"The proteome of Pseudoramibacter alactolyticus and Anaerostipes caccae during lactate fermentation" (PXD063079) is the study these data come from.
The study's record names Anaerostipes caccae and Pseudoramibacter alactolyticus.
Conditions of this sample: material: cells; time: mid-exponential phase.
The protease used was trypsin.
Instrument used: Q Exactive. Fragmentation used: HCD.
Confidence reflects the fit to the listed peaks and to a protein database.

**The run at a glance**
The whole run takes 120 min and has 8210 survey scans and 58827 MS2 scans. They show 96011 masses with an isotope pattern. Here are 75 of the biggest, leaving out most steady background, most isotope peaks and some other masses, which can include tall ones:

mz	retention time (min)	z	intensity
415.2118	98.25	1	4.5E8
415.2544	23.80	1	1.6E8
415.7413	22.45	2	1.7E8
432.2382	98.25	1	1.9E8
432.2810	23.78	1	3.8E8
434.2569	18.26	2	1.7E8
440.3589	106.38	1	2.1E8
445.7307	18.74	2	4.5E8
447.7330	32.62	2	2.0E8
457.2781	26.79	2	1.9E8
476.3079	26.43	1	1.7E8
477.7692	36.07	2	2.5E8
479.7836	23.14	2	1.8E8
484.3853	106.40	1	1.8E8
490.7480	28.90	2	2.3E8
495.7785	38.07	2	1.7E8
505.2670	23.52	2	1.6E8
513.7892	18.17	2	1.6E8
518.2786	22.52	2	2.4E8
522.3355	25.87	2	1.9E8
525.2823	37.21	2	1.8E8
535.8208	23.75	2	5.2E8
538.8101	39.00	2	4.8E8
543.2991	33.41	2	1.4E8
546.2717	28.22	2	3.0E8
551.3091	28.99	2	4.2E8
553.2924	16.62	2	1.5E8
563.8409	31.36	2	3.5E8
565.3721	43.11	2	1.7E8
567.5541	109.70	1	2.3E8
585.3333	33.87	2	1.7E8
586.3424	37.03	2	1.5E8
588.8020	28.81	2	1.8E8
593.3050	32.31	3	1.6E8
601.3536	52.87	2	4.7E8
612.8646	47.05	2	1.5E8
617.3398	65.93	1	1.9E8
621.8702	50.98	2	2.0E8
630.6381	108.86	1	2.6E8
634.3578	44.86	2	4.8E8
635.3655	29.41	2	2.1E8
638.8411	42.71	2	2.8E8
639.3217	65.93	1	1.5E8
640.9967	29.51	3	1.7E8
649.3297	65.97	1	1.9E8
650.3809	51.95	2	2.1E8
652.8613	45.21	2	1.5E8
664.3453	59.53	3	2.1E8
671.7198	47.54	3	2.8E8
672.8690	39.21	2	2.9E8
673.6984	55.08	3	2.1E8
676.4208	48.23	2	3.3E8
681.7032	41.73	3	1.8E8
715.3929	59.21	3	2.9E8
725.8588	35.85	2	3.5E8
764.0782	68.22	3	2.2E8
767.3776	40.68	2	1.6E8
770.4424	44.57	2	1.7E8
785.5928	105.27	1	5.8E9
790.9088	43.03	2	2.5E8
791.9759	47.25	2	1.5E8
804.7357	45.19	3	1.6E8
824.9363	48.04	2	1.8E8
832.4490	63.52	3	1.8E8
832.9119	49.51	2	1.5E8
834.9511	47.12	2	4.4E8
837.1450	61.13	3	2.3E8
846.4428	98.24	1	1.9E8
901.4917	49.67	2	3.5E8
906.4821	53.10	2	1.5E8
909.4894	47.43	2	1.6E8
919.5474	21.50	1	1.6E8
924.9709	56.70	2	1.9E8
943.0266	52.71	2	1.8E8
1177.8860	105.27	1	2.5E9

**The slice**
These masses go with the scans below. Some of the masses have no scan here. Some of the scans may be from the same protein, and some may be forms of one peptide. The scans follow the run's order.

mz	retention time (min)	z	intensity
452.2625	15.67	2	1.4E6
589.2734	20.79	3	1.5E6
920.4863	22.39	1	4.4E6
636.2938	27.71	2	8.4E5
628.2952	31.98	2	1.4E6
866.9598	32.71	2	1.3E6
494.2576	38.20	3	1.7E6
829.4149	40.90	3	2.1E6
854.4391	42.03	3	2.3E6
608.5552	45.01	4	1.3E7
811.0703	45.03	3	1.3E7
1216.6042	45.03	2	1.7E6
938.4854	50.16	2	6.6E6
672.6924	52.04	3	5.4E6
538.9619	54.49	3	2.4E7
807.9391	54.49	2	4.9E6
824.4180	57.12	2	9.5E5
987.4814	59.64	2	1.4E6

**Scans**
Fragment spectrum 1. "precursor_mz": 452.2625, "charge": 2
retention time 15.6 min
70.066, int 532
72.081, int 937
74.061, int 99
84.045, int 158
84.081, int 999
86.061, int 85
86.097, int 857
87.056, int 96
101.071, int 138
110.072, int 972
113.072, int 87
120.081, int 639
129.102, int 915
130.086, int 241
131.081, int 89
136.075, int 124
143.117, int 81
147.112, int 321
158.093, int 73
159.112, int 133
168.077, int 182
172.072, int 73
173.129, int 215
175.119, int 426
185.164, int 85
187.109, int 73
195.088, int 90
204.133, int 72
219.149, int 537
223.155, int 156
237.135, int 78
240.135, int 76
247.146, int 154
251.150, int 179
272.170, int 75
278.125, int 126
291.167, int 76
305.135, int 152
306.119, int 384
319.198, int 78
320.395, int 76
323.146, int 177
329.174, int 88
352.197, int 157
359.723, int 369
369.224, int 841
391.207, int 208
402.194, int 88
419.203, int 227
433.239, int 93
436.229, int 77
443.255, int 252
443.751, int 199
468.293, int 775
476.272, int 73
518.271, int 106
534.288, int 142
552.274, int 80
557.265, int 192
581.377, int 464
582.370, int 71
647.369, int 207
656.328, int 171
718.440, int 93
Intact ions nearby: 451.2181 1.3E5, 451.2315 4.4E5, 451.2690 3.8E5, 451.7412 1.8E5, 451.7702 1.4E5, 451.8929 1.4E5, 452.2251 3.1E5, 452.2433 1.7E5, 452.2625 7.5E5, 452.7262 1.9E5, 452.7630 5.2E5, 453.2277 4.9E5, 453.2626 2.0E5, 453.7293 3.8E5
Assigned peaks: 70.066 [P immonium] | 72.081 [V immonium] | 84.045 [Q-NH3 immonium] | 86.097 [L/I immonium] | 101.071 [a1+] | 110.072 [H immonium] | 158.093 [a2+] | 168.077 [b2-H2O+] | 175.119 [y1+] | 195.088 [GH internal] | 223.155 [HI-CO internal] | 251.150 [HI internal] | 272.170 [y2+] | 305.135 [b3-H2O+] | 306.119 [b3-NH3+] | 323.146 [b3+] | 352.197 [y3-NH3+] | 359.723 [y6++] | 369.224 [y3+] | 419.203 [b4-NH3+] | 436.229 [b4+] | 443.255 [p-H2O++] | 443.751 [p-NH3++] | 468.293 [y4+] | 518.271 [b5-NH3+] | 581.377 [y5+] | 718.440 [y6+]
Shortlist:
1. QGHIVPPR | very strong, 99%

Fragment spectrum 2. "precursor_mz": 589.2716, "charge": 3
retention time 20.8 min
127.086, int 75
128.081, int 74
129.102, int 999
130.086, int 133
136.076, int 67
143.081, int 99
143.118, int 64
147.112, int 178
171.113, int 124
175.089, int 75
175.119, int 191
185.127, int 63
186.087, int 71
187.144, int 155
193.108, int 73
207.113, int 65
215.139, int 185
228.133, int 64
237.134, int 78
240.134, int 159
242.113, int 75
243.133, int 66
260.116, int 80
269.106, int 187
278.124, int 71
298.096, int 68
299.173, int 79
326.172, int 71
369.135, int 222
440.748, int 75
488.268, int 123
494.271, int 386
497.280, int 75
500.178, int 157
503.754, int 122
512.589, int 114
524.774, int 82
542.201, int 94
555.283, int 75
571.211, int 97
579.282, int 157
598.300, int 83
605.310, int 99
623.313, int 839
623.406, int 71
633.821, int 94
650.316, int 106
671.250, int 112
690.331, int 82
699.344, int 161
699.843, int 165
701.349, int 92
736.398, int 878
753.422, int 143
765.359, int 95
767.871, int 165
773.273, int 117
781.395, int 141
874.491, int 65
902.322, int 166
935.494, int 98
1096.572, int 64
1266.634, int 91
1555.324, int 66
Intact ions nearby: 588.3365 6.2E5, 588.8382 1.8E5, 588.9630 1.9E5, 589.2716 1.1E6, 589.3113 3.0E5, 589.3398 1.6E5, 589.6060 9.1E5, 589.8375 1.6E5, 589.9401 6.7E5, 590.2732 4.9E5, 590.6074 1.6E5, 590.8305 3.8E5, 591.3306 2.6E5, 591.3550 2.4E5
Assigned peaks: 175.119 [y1+] | 215.139 [IE-CO internal] | 243.133 [IE internal] | 269.106 [HM internal] | 298.096 [C[Carbamidomethyl]H internal] | 369.135 [b3+] | 488.268 [y8-H2O++] | 494.271 [y4+] | 497.280 [y8++] | 500.178 [b4+] | 571.211 [b5+] | 598.300 [y10++] | 605.310 [y5-H2O+] | 623.313 [y5+] | 633.821 [y11++] | 690.331 [y12-H2O++] | 699.344 [y12++] | 699.843 [y12++ M+1] | 736.398 [y6+] | 767.871 [y13++] | 773.273 [b7+] | 902.322 [b8+] | 1266.634 [y11+]
Shortlist:
1. AC[Carbamidomethyl]HMASDEKIETFAR | very strong, 99%

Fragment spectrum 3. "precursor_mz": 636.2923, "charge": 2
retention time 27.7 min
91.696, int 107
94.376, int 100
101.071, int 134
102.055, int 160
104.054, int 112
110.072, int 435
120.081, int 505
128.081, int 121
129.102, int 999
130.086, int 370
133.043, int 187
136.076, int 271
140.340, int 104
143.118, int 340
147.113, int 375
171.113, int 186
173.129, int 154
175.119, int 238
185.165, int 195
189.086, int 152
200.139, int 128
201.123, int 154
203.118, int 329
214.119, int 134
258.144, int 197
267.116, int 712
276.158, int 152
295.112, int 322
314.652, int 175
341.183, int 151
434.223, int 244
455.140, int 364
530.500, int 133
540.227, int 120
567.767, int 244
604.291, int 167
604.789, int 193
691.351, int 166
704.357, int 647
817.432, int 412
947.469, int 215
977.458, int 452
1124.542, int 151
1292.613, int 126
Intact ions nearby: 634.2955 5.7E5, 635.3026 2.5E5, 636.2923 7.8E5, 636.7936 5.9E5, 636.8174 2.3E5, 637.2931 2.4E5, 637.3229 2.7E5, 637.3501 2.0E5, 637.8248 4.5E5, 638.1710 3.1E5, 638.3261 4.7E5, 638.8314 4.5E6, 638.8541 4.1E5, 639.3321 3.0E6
Assigned peaks: 102.055 [E immonium] | 104.054 [M immonium] | 120.081 [F immonium] | 129.102 [y1-H2O+] | 130.086 [y1-NH3+] | 133.043 [C(cam) immonium] | 143.118 [IG-CO internal] | 147.113 [y1+] | 171.113 [IG internal] | 214.119 [NV internal] | 258.144 [y2-H2O+] | 267.116 [a2+] | 276.158 [y2+] | 295.112 [b2+] | 434.223 [y4+] | 455.140 [b3+] | 604.291 [p-CH4SO++] | 604.789 [p-CH4SO++ M+1] | 704.357 [y7+] | 817.432 [y8+] | 977.458 [y9+] | 1124.542 [y10+]
Shortlist:
1. M[Oxidation]FC[Carbamidomethyl]IGNVSAEK | very strong, 99%

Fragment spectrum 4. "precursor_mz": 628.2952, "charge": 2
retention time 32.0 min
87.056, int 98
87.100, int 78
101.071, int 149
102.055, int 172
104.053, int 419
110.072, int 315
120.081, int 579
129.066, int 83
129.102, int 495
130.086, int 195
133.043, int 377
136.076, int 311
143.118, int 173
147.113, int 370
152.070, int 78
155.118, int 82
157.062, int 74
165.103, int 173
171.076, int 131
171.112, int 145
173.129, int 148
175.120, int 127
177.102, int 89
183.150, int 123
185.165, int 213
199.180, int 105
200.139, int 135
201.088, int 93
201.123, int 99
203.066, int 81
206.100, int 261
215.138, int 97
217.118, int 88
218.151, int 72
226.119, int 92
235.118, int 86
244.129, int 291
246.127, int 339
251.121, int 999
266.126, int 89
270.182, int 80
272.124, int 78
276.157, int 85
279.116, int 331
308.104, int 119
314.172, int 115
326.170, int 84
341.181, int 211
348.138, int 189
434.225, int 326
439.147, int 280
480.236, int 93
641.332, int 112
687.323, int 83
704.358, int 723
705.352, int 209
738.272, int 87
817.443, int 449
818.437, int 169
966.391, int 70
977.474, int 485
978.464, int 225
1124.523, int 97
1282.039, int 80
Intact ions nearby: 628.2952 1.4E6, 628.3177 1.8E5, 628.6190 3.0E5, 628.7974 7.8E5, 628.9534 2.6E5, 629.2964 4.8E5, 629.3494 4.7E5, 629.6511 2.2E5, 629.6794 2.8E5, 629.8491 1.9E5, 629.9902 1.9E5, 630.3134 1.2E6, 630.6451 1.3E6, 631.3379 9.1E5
Against scan 3, the neutral mass is about 15.99 Da lighter. The peaks in common include scan 3's y1+, y2+, y4+, y7+, y8+ and y9+. Moved by the same mass: that scan's b2+ to 279.116, b3+ to 439.147.
Assigned peaks: 87.056 [N immonium] | 102.055 [E immonium] | 104.053 [M immonium] | 120.081 [F immonium] | 129.102 [y1-H2O+] | 130.086 [y1-NH3+] | 133.043 [C(cam) immonium] | 143.118 [IG-CO internal] | 147.113 [y1+] | 171.112 [IG internal] | 201.088 [AE internal] | 251.121 [a2+] | 276.157 [y2+] | 279.116 [b2+] | 308.104 [FC[Carbamidomethyl] internal] | 434.225 [y4+] | 439.147 [b3+] | 480.236 [y9-H2O++] | 704.358 [y7+] | 817.443 [y8+] | 977.474 [y9+]
Shortlist:
1. MFC[Carbamidomethyl]IGNVSAEK | very strong, 99%

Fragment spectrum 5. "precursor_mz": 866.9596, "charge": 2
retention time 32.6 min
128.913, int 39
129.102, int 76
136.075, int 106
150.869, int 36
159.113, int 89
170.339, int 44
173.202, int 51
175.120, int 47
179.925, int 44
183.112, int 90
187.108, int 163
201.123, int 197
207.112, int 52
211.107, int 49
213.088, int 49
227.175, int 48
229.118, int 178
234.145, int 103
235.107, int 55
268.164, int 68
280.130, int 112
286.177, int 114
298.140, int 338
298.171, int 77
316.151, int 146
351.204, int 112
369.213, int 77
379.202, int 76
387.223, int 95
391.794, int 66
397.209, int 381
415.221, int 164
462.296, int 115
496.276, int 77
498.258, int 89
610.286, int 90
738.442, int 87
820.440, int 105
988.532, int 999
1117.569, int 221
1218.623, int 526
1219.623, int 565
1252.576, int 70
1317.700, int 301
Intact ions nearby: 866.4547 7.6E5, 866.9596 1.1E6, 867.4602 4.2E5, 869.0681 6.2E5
Assigned peaks: 129.102 [y1-H2O+] | 159.113 [VS-CO internal] | 187.108 [VS internal] | 201.123 [a2+] | 211.107 [b2-H2O+] | 229.118 [b2+] | 268.164 [VSV-H2O internal] | 286.177 [VSV internal] | 298.140 [b3-H2O+] | 316.151 [b3+] | 387.223 [a4+] | 397.209 [b4-H2O+] | 415.221 [b4+] | 462.296 [y4+] | 496.276 [b5-H2O+] | 820.440 [y8+] | 988.532 [y10+] | 1117.569 [y11+] | 1218.623 [y12+] | 1219.623 [y12+ M+1] | 1317.700 [y13+]
Shortlist:
1. EVSVVTEPASAAETTLK isolated at M+1 | very strong, 99%

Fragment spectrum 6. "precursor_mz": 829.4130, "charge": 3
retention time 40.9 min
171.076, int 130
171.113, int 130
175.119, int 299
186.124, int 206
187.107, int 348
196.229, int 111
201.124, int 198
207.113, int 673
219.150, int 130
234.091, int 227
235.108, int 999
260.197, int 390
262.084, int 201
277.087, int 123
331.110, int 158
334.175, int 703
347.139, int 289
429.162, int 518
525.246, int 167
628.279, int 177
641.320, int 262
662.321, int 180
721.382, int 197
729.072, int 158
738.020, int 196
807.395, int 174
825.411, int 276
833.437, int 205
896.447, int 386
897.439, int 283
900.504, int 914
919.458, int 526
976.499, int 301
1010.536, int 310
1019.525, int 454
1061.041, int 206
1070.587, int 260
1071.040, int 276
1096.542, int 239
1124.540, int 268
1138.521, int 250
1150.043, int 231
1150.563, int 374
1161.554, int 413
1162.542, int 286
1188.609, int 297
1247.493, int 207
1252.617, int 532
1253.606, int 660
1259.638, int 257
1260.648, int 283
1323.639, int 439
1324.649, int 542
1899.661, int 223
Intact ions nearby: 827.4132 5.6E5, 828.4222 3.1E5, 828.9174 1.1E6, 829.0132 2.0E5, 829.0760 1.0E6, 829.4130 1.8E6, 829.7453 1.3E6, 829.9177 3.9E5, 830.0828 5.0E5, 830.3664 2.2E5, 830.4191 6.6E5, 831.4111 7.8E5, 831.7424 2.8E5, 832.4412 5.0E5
Assigned peaks: 187.107 [b2+] | 260.197 [y2+] | 347.139 [b3+] | 429.162 [PSED internal] | 900.504 [y8+] | 919.458 [y16++] | 1019.525 [y18++] | 1061.041 [y19-H2O++] | 1150.043 [y20++] | 1161.554 [b21-NH3++]
Shortlist:
1. SVC[Carbamidomethyl]TSINEQVC[Carbamidomethyl]HGIPSEDIVLK isolated at M+1 | strong, 90%

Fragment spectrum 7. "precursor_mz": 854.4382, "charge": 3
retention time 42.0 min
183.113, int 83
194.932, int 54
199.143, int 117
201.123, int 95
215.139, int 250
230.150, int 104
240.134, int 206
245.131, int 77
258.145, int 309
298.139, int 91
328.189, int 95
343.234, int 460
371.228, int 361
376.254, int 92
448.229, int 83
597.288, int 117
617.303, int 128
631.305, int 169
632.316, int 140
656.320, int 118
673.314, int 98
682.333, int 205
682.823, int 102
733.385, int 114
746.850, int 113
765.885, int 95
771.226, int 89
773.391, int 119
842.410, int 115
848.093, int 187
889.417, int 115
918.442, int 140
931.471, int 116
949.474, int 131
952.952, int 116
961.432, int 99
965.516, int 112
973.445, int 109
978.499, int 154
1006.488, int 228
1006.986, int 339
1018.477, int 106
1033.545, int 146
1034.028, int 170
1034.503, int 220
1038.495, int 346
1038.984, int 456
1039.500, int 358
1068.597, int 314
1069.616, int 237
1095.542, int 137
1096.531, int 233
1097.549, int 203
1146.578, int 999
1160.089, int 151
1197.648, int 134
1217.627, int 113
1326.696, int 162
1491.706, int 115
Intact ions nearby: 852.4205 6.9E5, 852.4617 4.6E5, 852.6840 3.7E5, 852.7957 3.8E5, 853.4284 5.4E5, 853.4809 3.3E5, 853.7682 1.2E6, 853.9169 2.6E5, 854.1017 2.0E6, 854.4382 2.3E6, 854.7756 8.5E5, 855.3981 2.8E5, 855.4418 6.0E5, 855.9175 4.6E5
Assigned peaks: 215.139 [a2+] | 376.254 [y3+] | 617.303 [b12++] | 632.316 [b7-H2O+] | 848.093 [p-NH3+++] | 931.471 [b10-H2O+] | 949.474 [b10+] | 1033.545 [y18++] | 1068.597 [y9+] | 1096.531 [b11+] | 1197.648 [y10+] | 1326.696 [y11+] | 1491.706 [b14+]
Shortlist:
1. EIGGHGVGLEFHEEPFVSYVTKK isolated at M+2 | strong, 90%

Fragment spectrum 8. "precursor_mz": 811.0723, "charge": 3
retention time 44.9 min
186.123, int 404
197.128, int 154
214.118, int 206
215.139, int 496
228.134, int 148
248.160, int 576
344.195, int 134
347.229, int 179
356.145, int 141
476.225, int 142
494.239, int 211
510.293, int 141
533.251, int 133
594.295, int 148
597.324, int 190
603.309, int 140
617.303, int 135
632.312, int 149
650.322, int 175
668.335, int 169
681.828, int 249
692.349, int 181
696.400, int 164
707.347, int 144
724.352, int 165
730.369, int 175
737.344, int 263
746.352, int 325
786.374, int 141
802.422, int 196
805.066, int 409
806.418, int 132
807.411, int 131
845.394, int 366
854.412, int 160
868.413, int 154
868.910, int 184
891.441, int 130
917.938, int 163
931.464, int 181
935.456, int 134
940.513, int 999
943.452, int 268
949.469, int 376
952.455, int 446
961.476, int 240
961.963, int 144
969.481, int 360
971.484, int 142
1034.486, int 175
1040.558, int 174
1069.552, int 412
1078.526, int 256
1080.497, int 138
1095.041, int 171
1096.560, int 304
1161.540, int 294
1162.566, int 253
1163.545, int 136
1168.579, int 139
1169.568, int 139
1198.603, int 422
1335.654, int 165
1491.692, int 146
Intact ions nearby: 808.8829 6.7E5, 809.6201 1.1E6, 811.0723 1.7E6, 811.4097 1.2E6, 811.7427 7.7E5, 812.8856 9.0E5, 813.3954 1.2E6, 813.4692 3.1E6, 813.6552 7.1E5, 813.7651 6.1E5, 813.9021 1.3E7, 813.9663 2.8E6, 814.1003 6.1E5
Assigned peaks: 214.118 [GVG internal] | 215.139 [a2+] | 228.134 [IGG internal] | 248.160 [y2+] | 344.195 [PFV internal] | 347.229 [y3+] | 356.145 [EEP internal] | 476.225 [b5-H2O+] | 494.239 [b5+] | 510.293 [y4+] | 533.251 [b6-H2O+] | 594.295 [PFVSY internal] | 597.324 [y5+] | 617.303 [b12++] | 632.312 [b7-H2O+] | 650.322 [b7+] | 668.335 [y11++] | 681.828 [b13++] | 696.400 [y6+] | 707.347 [b8+] | 737.344 [b14-H2O++] | 746.352 [b14++] | 802.422 [b9-H2O+] | 805.066 [p-H2O+++] | 854.412 [y14-NH3++] | 868.413 [b16++] | 868.910 [b16++ M+1] | 891.441 [y15++] | 917.938 [b17++] | 931.464 [b10-H2O+] | 940.513 [y8+] | 949.469 [b10+] | 952.455 [b18-H2O++] | 961.476 [b18++] | 969.481 [y17++] | 1069.552 [y9+] | 1078.526 [b11-H2O+] | 1095.041 [y20++] | 1096.560 [b11+] | 1198.603 [y10+] | 1335.654 [y11+] | 1491.692 [b14+]
Shortlist:
1. EIGGHGVGLEFHEEPFVSYVTK | very strong, 99%

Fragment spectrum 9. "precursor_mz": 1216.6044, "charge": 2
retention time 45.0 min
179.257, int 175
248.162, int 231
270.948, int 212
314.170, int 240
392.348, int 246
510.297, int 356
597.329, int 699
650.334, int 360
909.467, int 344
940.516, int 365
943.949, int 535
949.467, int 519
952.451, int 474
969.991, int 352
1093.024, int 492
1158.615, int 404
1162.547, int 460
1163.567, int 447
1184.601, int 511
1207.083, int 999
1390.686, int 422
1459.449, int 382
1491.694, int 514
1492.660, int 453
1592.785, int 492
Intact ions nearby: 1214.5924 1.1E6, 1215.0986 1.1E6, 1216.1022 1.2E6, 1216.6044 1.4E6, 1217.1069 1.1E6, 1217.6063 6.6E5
Assigned peaks: 248.162 [y2+] | 510.297 [y4+] | 597.329 [y5+] | 650.334 [b7+] | 940.516 [y8+] | 949.467 [b10+] | 952.451 [b18-H2O++] | 1207.083 [p-H2O++] | 1491.694 [b14+]
Shortlist:
1. EIGGHGVGLEFHEEPFVSYVTK isolated at M+1 | strong, 90%

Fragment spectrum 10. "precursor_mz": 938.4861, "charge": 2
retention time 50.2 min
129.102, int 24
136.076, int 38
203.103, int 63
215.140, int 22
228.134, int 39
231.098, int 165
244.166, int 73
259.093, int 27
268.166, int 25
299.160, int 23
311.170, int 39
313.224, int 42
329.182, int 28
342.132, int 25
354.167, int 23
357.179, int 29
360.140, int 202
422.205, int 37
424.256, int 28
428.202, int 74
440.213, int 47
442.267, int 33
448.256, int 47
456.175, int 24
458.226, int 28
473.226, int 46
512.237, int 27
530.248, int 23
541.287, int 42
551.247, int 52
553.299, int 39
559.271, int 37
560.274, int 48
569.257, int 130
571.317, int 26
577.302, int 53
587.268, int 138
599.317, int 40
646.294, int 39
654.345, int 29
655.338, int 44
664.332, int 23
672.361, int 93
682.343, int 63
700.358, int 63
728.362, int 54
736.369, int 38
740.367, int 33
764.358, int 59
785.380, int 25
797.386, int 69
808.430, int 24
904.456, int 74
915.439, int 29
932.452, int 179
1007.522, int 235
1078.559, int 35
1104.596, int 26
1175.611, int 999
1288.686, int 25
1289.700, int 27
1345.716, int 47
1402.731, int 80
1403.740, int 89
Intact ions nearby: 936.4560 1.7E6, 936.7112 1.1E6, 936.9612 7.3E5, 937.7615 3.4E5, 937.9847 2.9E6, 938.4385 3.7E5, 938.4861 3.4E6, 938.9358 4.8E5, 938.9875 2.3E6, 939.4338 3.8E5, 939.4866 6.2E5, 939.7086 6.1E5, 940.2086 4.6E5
Assigned peaks: 129.102 [y1-H2O+] | 136.076 [Y immonium] | 203.103 [a2+] | 228.134 [LGG internal] | 231.098 [b2+] | 244.166 [y2+] | 259.093 [EE internal] | 268.166 [GIP internal] | 342.132 [b3-H2O+] | 357.179 [ELGG internal] | 360.140 [b3+] | 448.256 [y4+] | 473.226 [b4+] | 512.237 [b5-H2O+] | 530.248 [b5+] | 559.271 [a6+] | 560.274 [y5-NH3+] | 569.257 [b6-H2O+] | 577.302 [y5+] | 587.268 [b6+] | 599.317 [PAPLGY internal] | 672.361 [a7+] | 682.343 [b7-H2O+] | 700.358 [b7+] | 740.367 [y6+] | 797.386 [y7+] | 1007.522 [y9+] | 1175.611 [y11+] | 1288.686 [y12+] | 1289.700 [y12+ M+1] | 1345.716 [y13+] | 1402.731 [y14+] | 1403.740 [y14+ M+1]
Shortlist:
1. TEELGGIPAPLGYEGFPK isolated at M+1 | very strong, 99%

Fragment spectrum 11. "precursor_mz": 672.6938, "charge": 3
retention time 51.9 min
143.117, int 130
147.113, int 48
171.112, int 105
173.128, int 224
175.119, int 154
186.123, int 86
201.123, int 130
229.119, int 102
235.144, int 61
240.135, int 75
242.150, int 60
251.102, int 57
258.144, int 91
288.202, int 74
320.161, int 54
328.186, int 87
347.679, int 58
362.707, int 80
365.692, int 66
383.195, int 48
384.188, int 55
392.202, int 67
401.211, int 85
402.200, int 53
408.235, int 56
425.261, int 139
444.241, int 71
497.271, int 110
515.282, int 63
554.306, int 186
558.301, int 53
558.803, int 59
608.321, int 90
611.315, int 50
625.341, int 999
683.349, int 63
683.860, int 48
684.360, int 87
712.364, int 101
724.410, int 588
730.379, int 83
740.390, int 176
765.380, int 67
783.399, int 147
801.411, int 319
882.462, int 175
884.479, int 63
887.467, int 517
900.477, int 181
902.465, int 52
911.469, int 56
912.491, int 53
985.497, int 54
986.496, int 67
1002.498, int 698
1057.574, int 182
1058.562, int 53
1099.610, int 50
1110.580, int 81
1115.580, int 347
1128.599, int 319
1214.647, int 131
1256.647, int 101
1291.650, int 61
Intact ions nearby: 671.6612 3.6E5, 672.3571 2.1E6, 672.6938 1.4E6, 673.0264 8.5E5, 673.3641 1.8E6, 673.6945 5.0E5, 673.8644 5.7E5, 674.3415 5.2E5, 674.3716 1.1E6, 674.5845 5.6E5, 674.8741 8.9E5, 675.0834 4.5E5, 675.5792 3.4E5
Assigned peaks: 143.117 [AV-CO internal] | 171.112 [AV internal] | 175.119 [y1+] | 186.123 [GK internal] | 201.123 [LD-CO internal] | 229.119 [LD internal] | 258.144 [b5++] | 288.202 [y2+] | 328.186 [VLD internal] | 362.707 [y6++] | 365.692 [b7++] | 384.188 [b4-H2O+] | 392.202 [b8-H2O++] | 401.211 [b8++] | 402.200 [b4+] | 408.235 [y3-NH3+] | 425.261 [y3+] | 444.241 [y7++] | 497.271 [b5-H2O+] | 515.282 [b5+] | 554.306 [y4+] | 558.301 [y9++] | 558.803 [y9++ M+1] | 608.321 [y5-NH3+] | 611.315 [b6-H2O+] | 625.341 [y5+] | 712.364 [b7-H2O+] | 724.410 [y6+] | 730.379 [b7+] | 783.399 [b8-H2O+] | 801.411 [b8+] | 882.462 [b9-H2O+] | 887.467 [y7+] | 900.477 [b9+] | 1002.498 [y8+] | 1110.580 [b11-H2O+] | 1115.580 [y9+] | 1128.599 [b11+] | 1214.647 [y10+] | 1291.650 [b12+]
Shortlist:
1. ESGKINTAVLDYVAEHIR isolated at M+1 | very strong, 99%

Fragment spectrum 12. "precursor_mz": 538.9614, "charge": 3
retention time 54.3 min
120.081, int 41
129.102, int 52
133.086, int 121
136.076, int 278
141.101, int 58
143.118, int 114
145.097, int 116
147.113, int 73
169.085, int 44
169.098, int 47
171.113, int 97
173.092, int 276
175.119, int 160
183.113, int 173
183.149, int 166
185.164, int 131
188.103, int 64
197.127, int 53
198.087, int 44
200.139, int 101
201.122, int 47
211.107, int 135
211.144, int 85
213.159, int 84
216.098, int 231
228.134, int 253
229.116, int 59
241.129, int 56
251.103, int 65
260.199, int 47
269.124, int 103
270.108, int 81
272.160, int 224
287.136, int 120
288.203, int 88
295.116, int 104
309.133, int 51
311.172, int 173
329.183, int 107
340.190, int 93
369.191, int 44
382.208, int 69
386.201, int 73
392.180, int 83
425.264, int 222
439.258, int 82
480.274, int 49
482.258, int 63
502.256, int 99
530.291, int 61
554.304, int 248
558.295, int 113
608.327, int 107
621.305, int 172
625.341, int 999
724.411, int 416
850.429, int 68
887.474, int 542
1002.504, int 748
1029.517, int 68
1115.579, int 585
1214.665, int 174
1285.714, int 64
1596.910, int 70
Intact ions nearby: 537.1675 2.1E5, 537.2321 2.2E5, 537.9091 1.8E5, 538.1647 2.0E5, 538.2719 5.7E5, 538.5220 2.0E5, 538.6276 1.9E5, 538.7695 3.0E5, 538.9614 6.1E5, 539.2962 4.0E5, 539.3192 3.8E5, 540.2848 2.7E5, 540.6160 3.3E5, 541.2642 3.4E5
Assigned peaks: 136.076 [Y immonium] | 143.118 [AV-CO internal] | 145.097 [TA-CO internal] | 171.113 [AV internal] | 173.092 [TA internal] | 175.119 [y1+] | 185.164 [VL-CO internal] | 188.103 [NT-CO internal] | 198.087 [NT-H2O internal] | 200.139 [a2+] | 201.122 [LD-CO internal] | 211.107 [b2-NH3+] | 213.159 [VL internal] | 216.098 [NT internal] | 228.134 [b2+] | 229.116 [LD internal] | 269.124 [NTA-H2O internal] | 272.160 [TAV internal] | 287.136 [NTA internal] | 288.203 [y2+] | 311.172 [b3-H2O+] | 329.183 [b3+] | 382.208 [b4-H2O+] | 386.201 [NTAV internal] | 392.180 [LDY internal] | 425.264 [y3+] | 482.258 [b5-NH3+] | 554.304 [y4+] | 558.295 [y9++] | 625.341 [y5+] | 724.411 [y6+] | 887.474 [y7+] | 1002.504 [y8+] | 1115.579 [y9+]
Shortlist:
1. INTAVLDYVAEHIR isolated at M+1 | very strong, 99%

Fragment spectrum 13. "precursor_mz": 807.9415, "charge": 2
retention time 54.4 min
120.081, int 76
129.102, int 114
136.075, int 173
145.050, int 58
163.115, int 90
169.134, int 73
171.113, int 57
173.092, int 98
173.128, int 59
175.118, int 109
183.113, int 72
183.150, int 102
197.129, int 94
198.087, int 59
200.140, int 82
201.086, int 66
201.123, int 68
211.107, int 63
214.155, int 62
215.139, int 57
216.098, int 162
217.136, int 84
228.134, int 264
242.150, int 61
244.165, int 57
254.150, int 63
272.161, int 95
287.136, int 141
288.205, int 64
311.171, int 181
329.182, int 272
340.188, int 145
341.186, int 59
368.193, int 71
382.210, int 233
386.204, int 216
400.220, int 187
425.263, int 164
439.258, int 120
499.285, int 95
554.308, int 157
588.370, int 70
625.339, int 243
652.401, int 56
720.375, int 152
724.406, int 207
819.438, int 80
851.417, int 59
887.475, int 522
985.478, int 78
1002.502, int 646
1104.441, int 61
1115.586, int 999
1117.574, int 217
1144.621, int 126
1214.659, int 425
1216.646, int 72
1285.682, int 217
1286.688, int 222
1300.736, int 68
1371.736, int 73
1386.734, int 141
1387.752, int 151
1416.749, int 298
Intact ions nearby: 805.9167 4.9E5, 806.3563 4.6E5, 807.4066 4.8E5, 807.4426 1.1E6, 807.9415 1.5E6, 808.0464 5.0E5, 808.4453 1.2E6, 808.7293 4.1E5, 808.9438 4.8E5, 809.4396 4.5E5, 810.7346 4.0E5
Assigned peaks: 136.075 [Y immonium] | 171.113 [AV internal] | 173.092 [TA internal] | 175.118 [y1+] | 198.087 [NT-H2O internal] | 200.140 [a2+] | 201.086 [AE internal] | 211.107 [b2-NH3+] | 216.098 [NT internal] | 228.134 [b2+] | 254.150 [TAV-H2O internal] | 272.161 [TAV internal] | 287.136 [NTA internal] | 288.205 [y2+] | 311.171 [b3-H2O+] | 329.182 [b3+] | 382.210 [b4-H2O+] | 386.204 [NTAV internal] | 400.220 [b4+] | 425.263 [y3+] | 499.285 [b5+] | 554.308 [y4+] | 625.339 [y5+] | 720.375 [b13++] | 724.406 [y6+] | 887.475 [y7+] | 985.478 [y8-NH3+] | 1002.502 [y8+] | 1115.586 [y9+] | 1214.659 [y10+] | 1285.682 [y11+] | 1286.688 [y11+ M+1] | 1386.734 [y12+]
Shortlist:
1. INTAVLDYVAEHIR isolated at M+1 | very strong, 99%

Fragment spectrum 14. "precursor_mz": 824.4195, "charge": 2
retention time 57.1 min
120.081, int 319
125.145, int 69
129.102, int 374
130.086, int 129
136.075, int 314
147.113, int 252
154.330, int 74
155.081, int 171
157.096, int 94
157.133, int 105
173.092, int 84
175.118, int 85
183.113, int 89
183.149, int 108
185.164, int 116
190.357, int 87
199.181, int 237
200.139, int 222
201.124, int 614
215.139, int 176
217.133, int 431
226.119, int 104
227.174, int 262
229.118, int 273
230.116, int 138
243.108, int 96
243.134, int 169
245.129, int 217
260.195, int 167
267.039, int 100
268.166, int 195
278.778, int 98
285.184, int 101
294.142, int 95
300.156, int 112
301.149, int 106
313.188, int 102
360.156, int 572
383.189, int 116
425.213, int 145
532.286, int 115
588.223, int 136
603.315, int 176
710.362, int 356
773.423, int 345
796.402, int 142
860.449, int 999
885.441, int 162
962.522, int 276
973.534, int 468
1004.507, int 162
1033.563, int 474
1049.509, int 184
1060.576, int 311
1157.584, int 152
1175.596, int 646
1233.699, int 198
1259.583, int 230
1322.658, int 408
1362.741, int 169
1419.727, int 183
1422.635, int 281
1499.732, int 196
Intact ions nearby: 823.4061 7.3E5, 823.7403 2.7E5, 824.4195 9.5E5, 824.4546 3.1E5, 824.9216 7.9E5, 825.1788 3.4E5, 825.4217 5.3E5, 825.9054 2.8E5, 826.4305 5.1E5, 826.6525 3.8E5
Assigned peaks: 120.081 [F immonium] | 175.118 [y1+] | 201.124 [a2+] | 229.118 [b2+] | 300.156 [GLE internal] | 360.156 [PFD internal] | 603.315 [y5+] | 710.362 [y13++] | 773.423 [y7+] | 860.449 [y8+] | 973.534 [y9+] | 1060.576 [y10+] | 1157.584 [y11-H2O+] | 1175.596 [y11+] | 1322.658 [y12+] | 1419.727 [y13+]
Shortlist:
1. DLPFDSISGLEEAVR | very strong, 99%

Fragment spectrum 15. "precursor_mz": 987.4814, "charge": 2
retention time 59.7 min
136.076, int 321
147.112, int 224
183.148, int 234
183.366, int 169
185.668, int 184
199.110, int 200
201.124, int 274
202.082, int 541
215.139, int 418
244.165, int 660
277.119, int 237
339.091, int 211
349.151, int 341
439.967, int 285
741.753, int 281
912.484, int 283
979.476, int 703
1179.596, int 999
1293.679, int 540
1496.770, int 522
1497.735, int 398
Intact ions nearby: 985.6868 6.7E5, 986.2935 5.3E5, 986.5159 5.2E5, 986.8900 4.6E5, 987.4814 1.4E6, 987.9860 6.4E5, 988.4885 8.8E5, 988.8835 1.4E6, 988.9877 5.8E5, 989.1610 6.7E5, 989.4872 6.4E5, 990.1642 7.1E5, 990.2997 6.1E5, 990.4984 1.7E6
Assigned peaks: 147.112 [y1+] | 201.124 [TV internal] | 202.082 [b2+] | 215.139 [IT internal] | 244.165 [y2+] | 277.119 [FE internal] | 349.151 [b3+] | 979.476 [y9+] | 1179.596 [y11+] | 1496.770 [y14+]
Shortlist:
1. SNFEGFITVAEESTAFPK | strong, 90%

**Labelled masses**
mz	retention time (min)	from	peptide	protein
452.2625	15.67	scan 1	QGHIVPPR	map
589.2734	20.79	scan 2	AC[Carbamidomethyl]HMASDEKIETFAR	map
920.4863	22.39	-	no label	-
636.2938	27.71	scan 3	M[Oxidation]FC[Carbamidomethyl]IGNVSAEK	map
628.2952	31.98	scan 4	MFC[Carbamidomethyl]IGNVSAEK	map
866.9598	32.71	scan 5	EVSVVTEPASAAETTLK isolated at M+1	glgB
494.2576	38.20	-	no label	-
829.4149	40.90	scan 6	SVC[Carbamidomethyl]TSINEQVC[Carbamidomethyl]HGIPSEDIVLK isolated at M+1	map
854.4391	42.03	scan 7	EIGGHGVGLEFHEEPFVSYVTKK isolated at M+2	map
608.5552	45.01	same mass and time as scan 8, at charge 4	EIGGHGVGLEFHEEPFVSYVTK	map
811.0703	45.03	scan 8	EIGGHGVGLEFHEEPFVSYVTK	map
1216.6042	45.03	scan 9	EIGGHGVGLEFHEEPFVSYVTK isolated at M+1	map
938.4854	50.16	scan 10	TEELGGIPAPLGYEGFPK isolated at M+1	map
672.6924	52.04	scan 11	ESGKINTAVLDYVAEHIR isolated at M+1	map
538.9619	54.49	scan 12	INTAVLDYVAEHIR isolated at M+1	map
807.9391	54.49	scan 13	INTAVLDYVAEHIR isolated at M+1	map
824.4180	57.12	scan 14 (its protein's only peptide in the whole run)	DLPFDSISGLEEAVR	PhoH-like protein (B0MDP4) (rests on one peptide)
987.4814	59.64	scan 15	SNFEGFITVAEESTAFPK	glgB

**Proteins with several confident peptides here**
- Scans 1, 2, 3, 4, 6, 7, 8, 9, 10, 11, 12 and 13: 9 peptides of Methionine aminopeptidase (map, B0MJD9, Anaerostipes caccae). These scans cover residues 21-43, 57-74, 90-129, 152-162 and 207-229 of its 291 residues.
- Scans 5 and 15: 2 peptides of 1,4-alpha-glucan branching enzyme GlgB (glgB, B0M9W1, Anaerostipes caccae). These scans cover residues 351-368 and 678-694 of its 766 residues.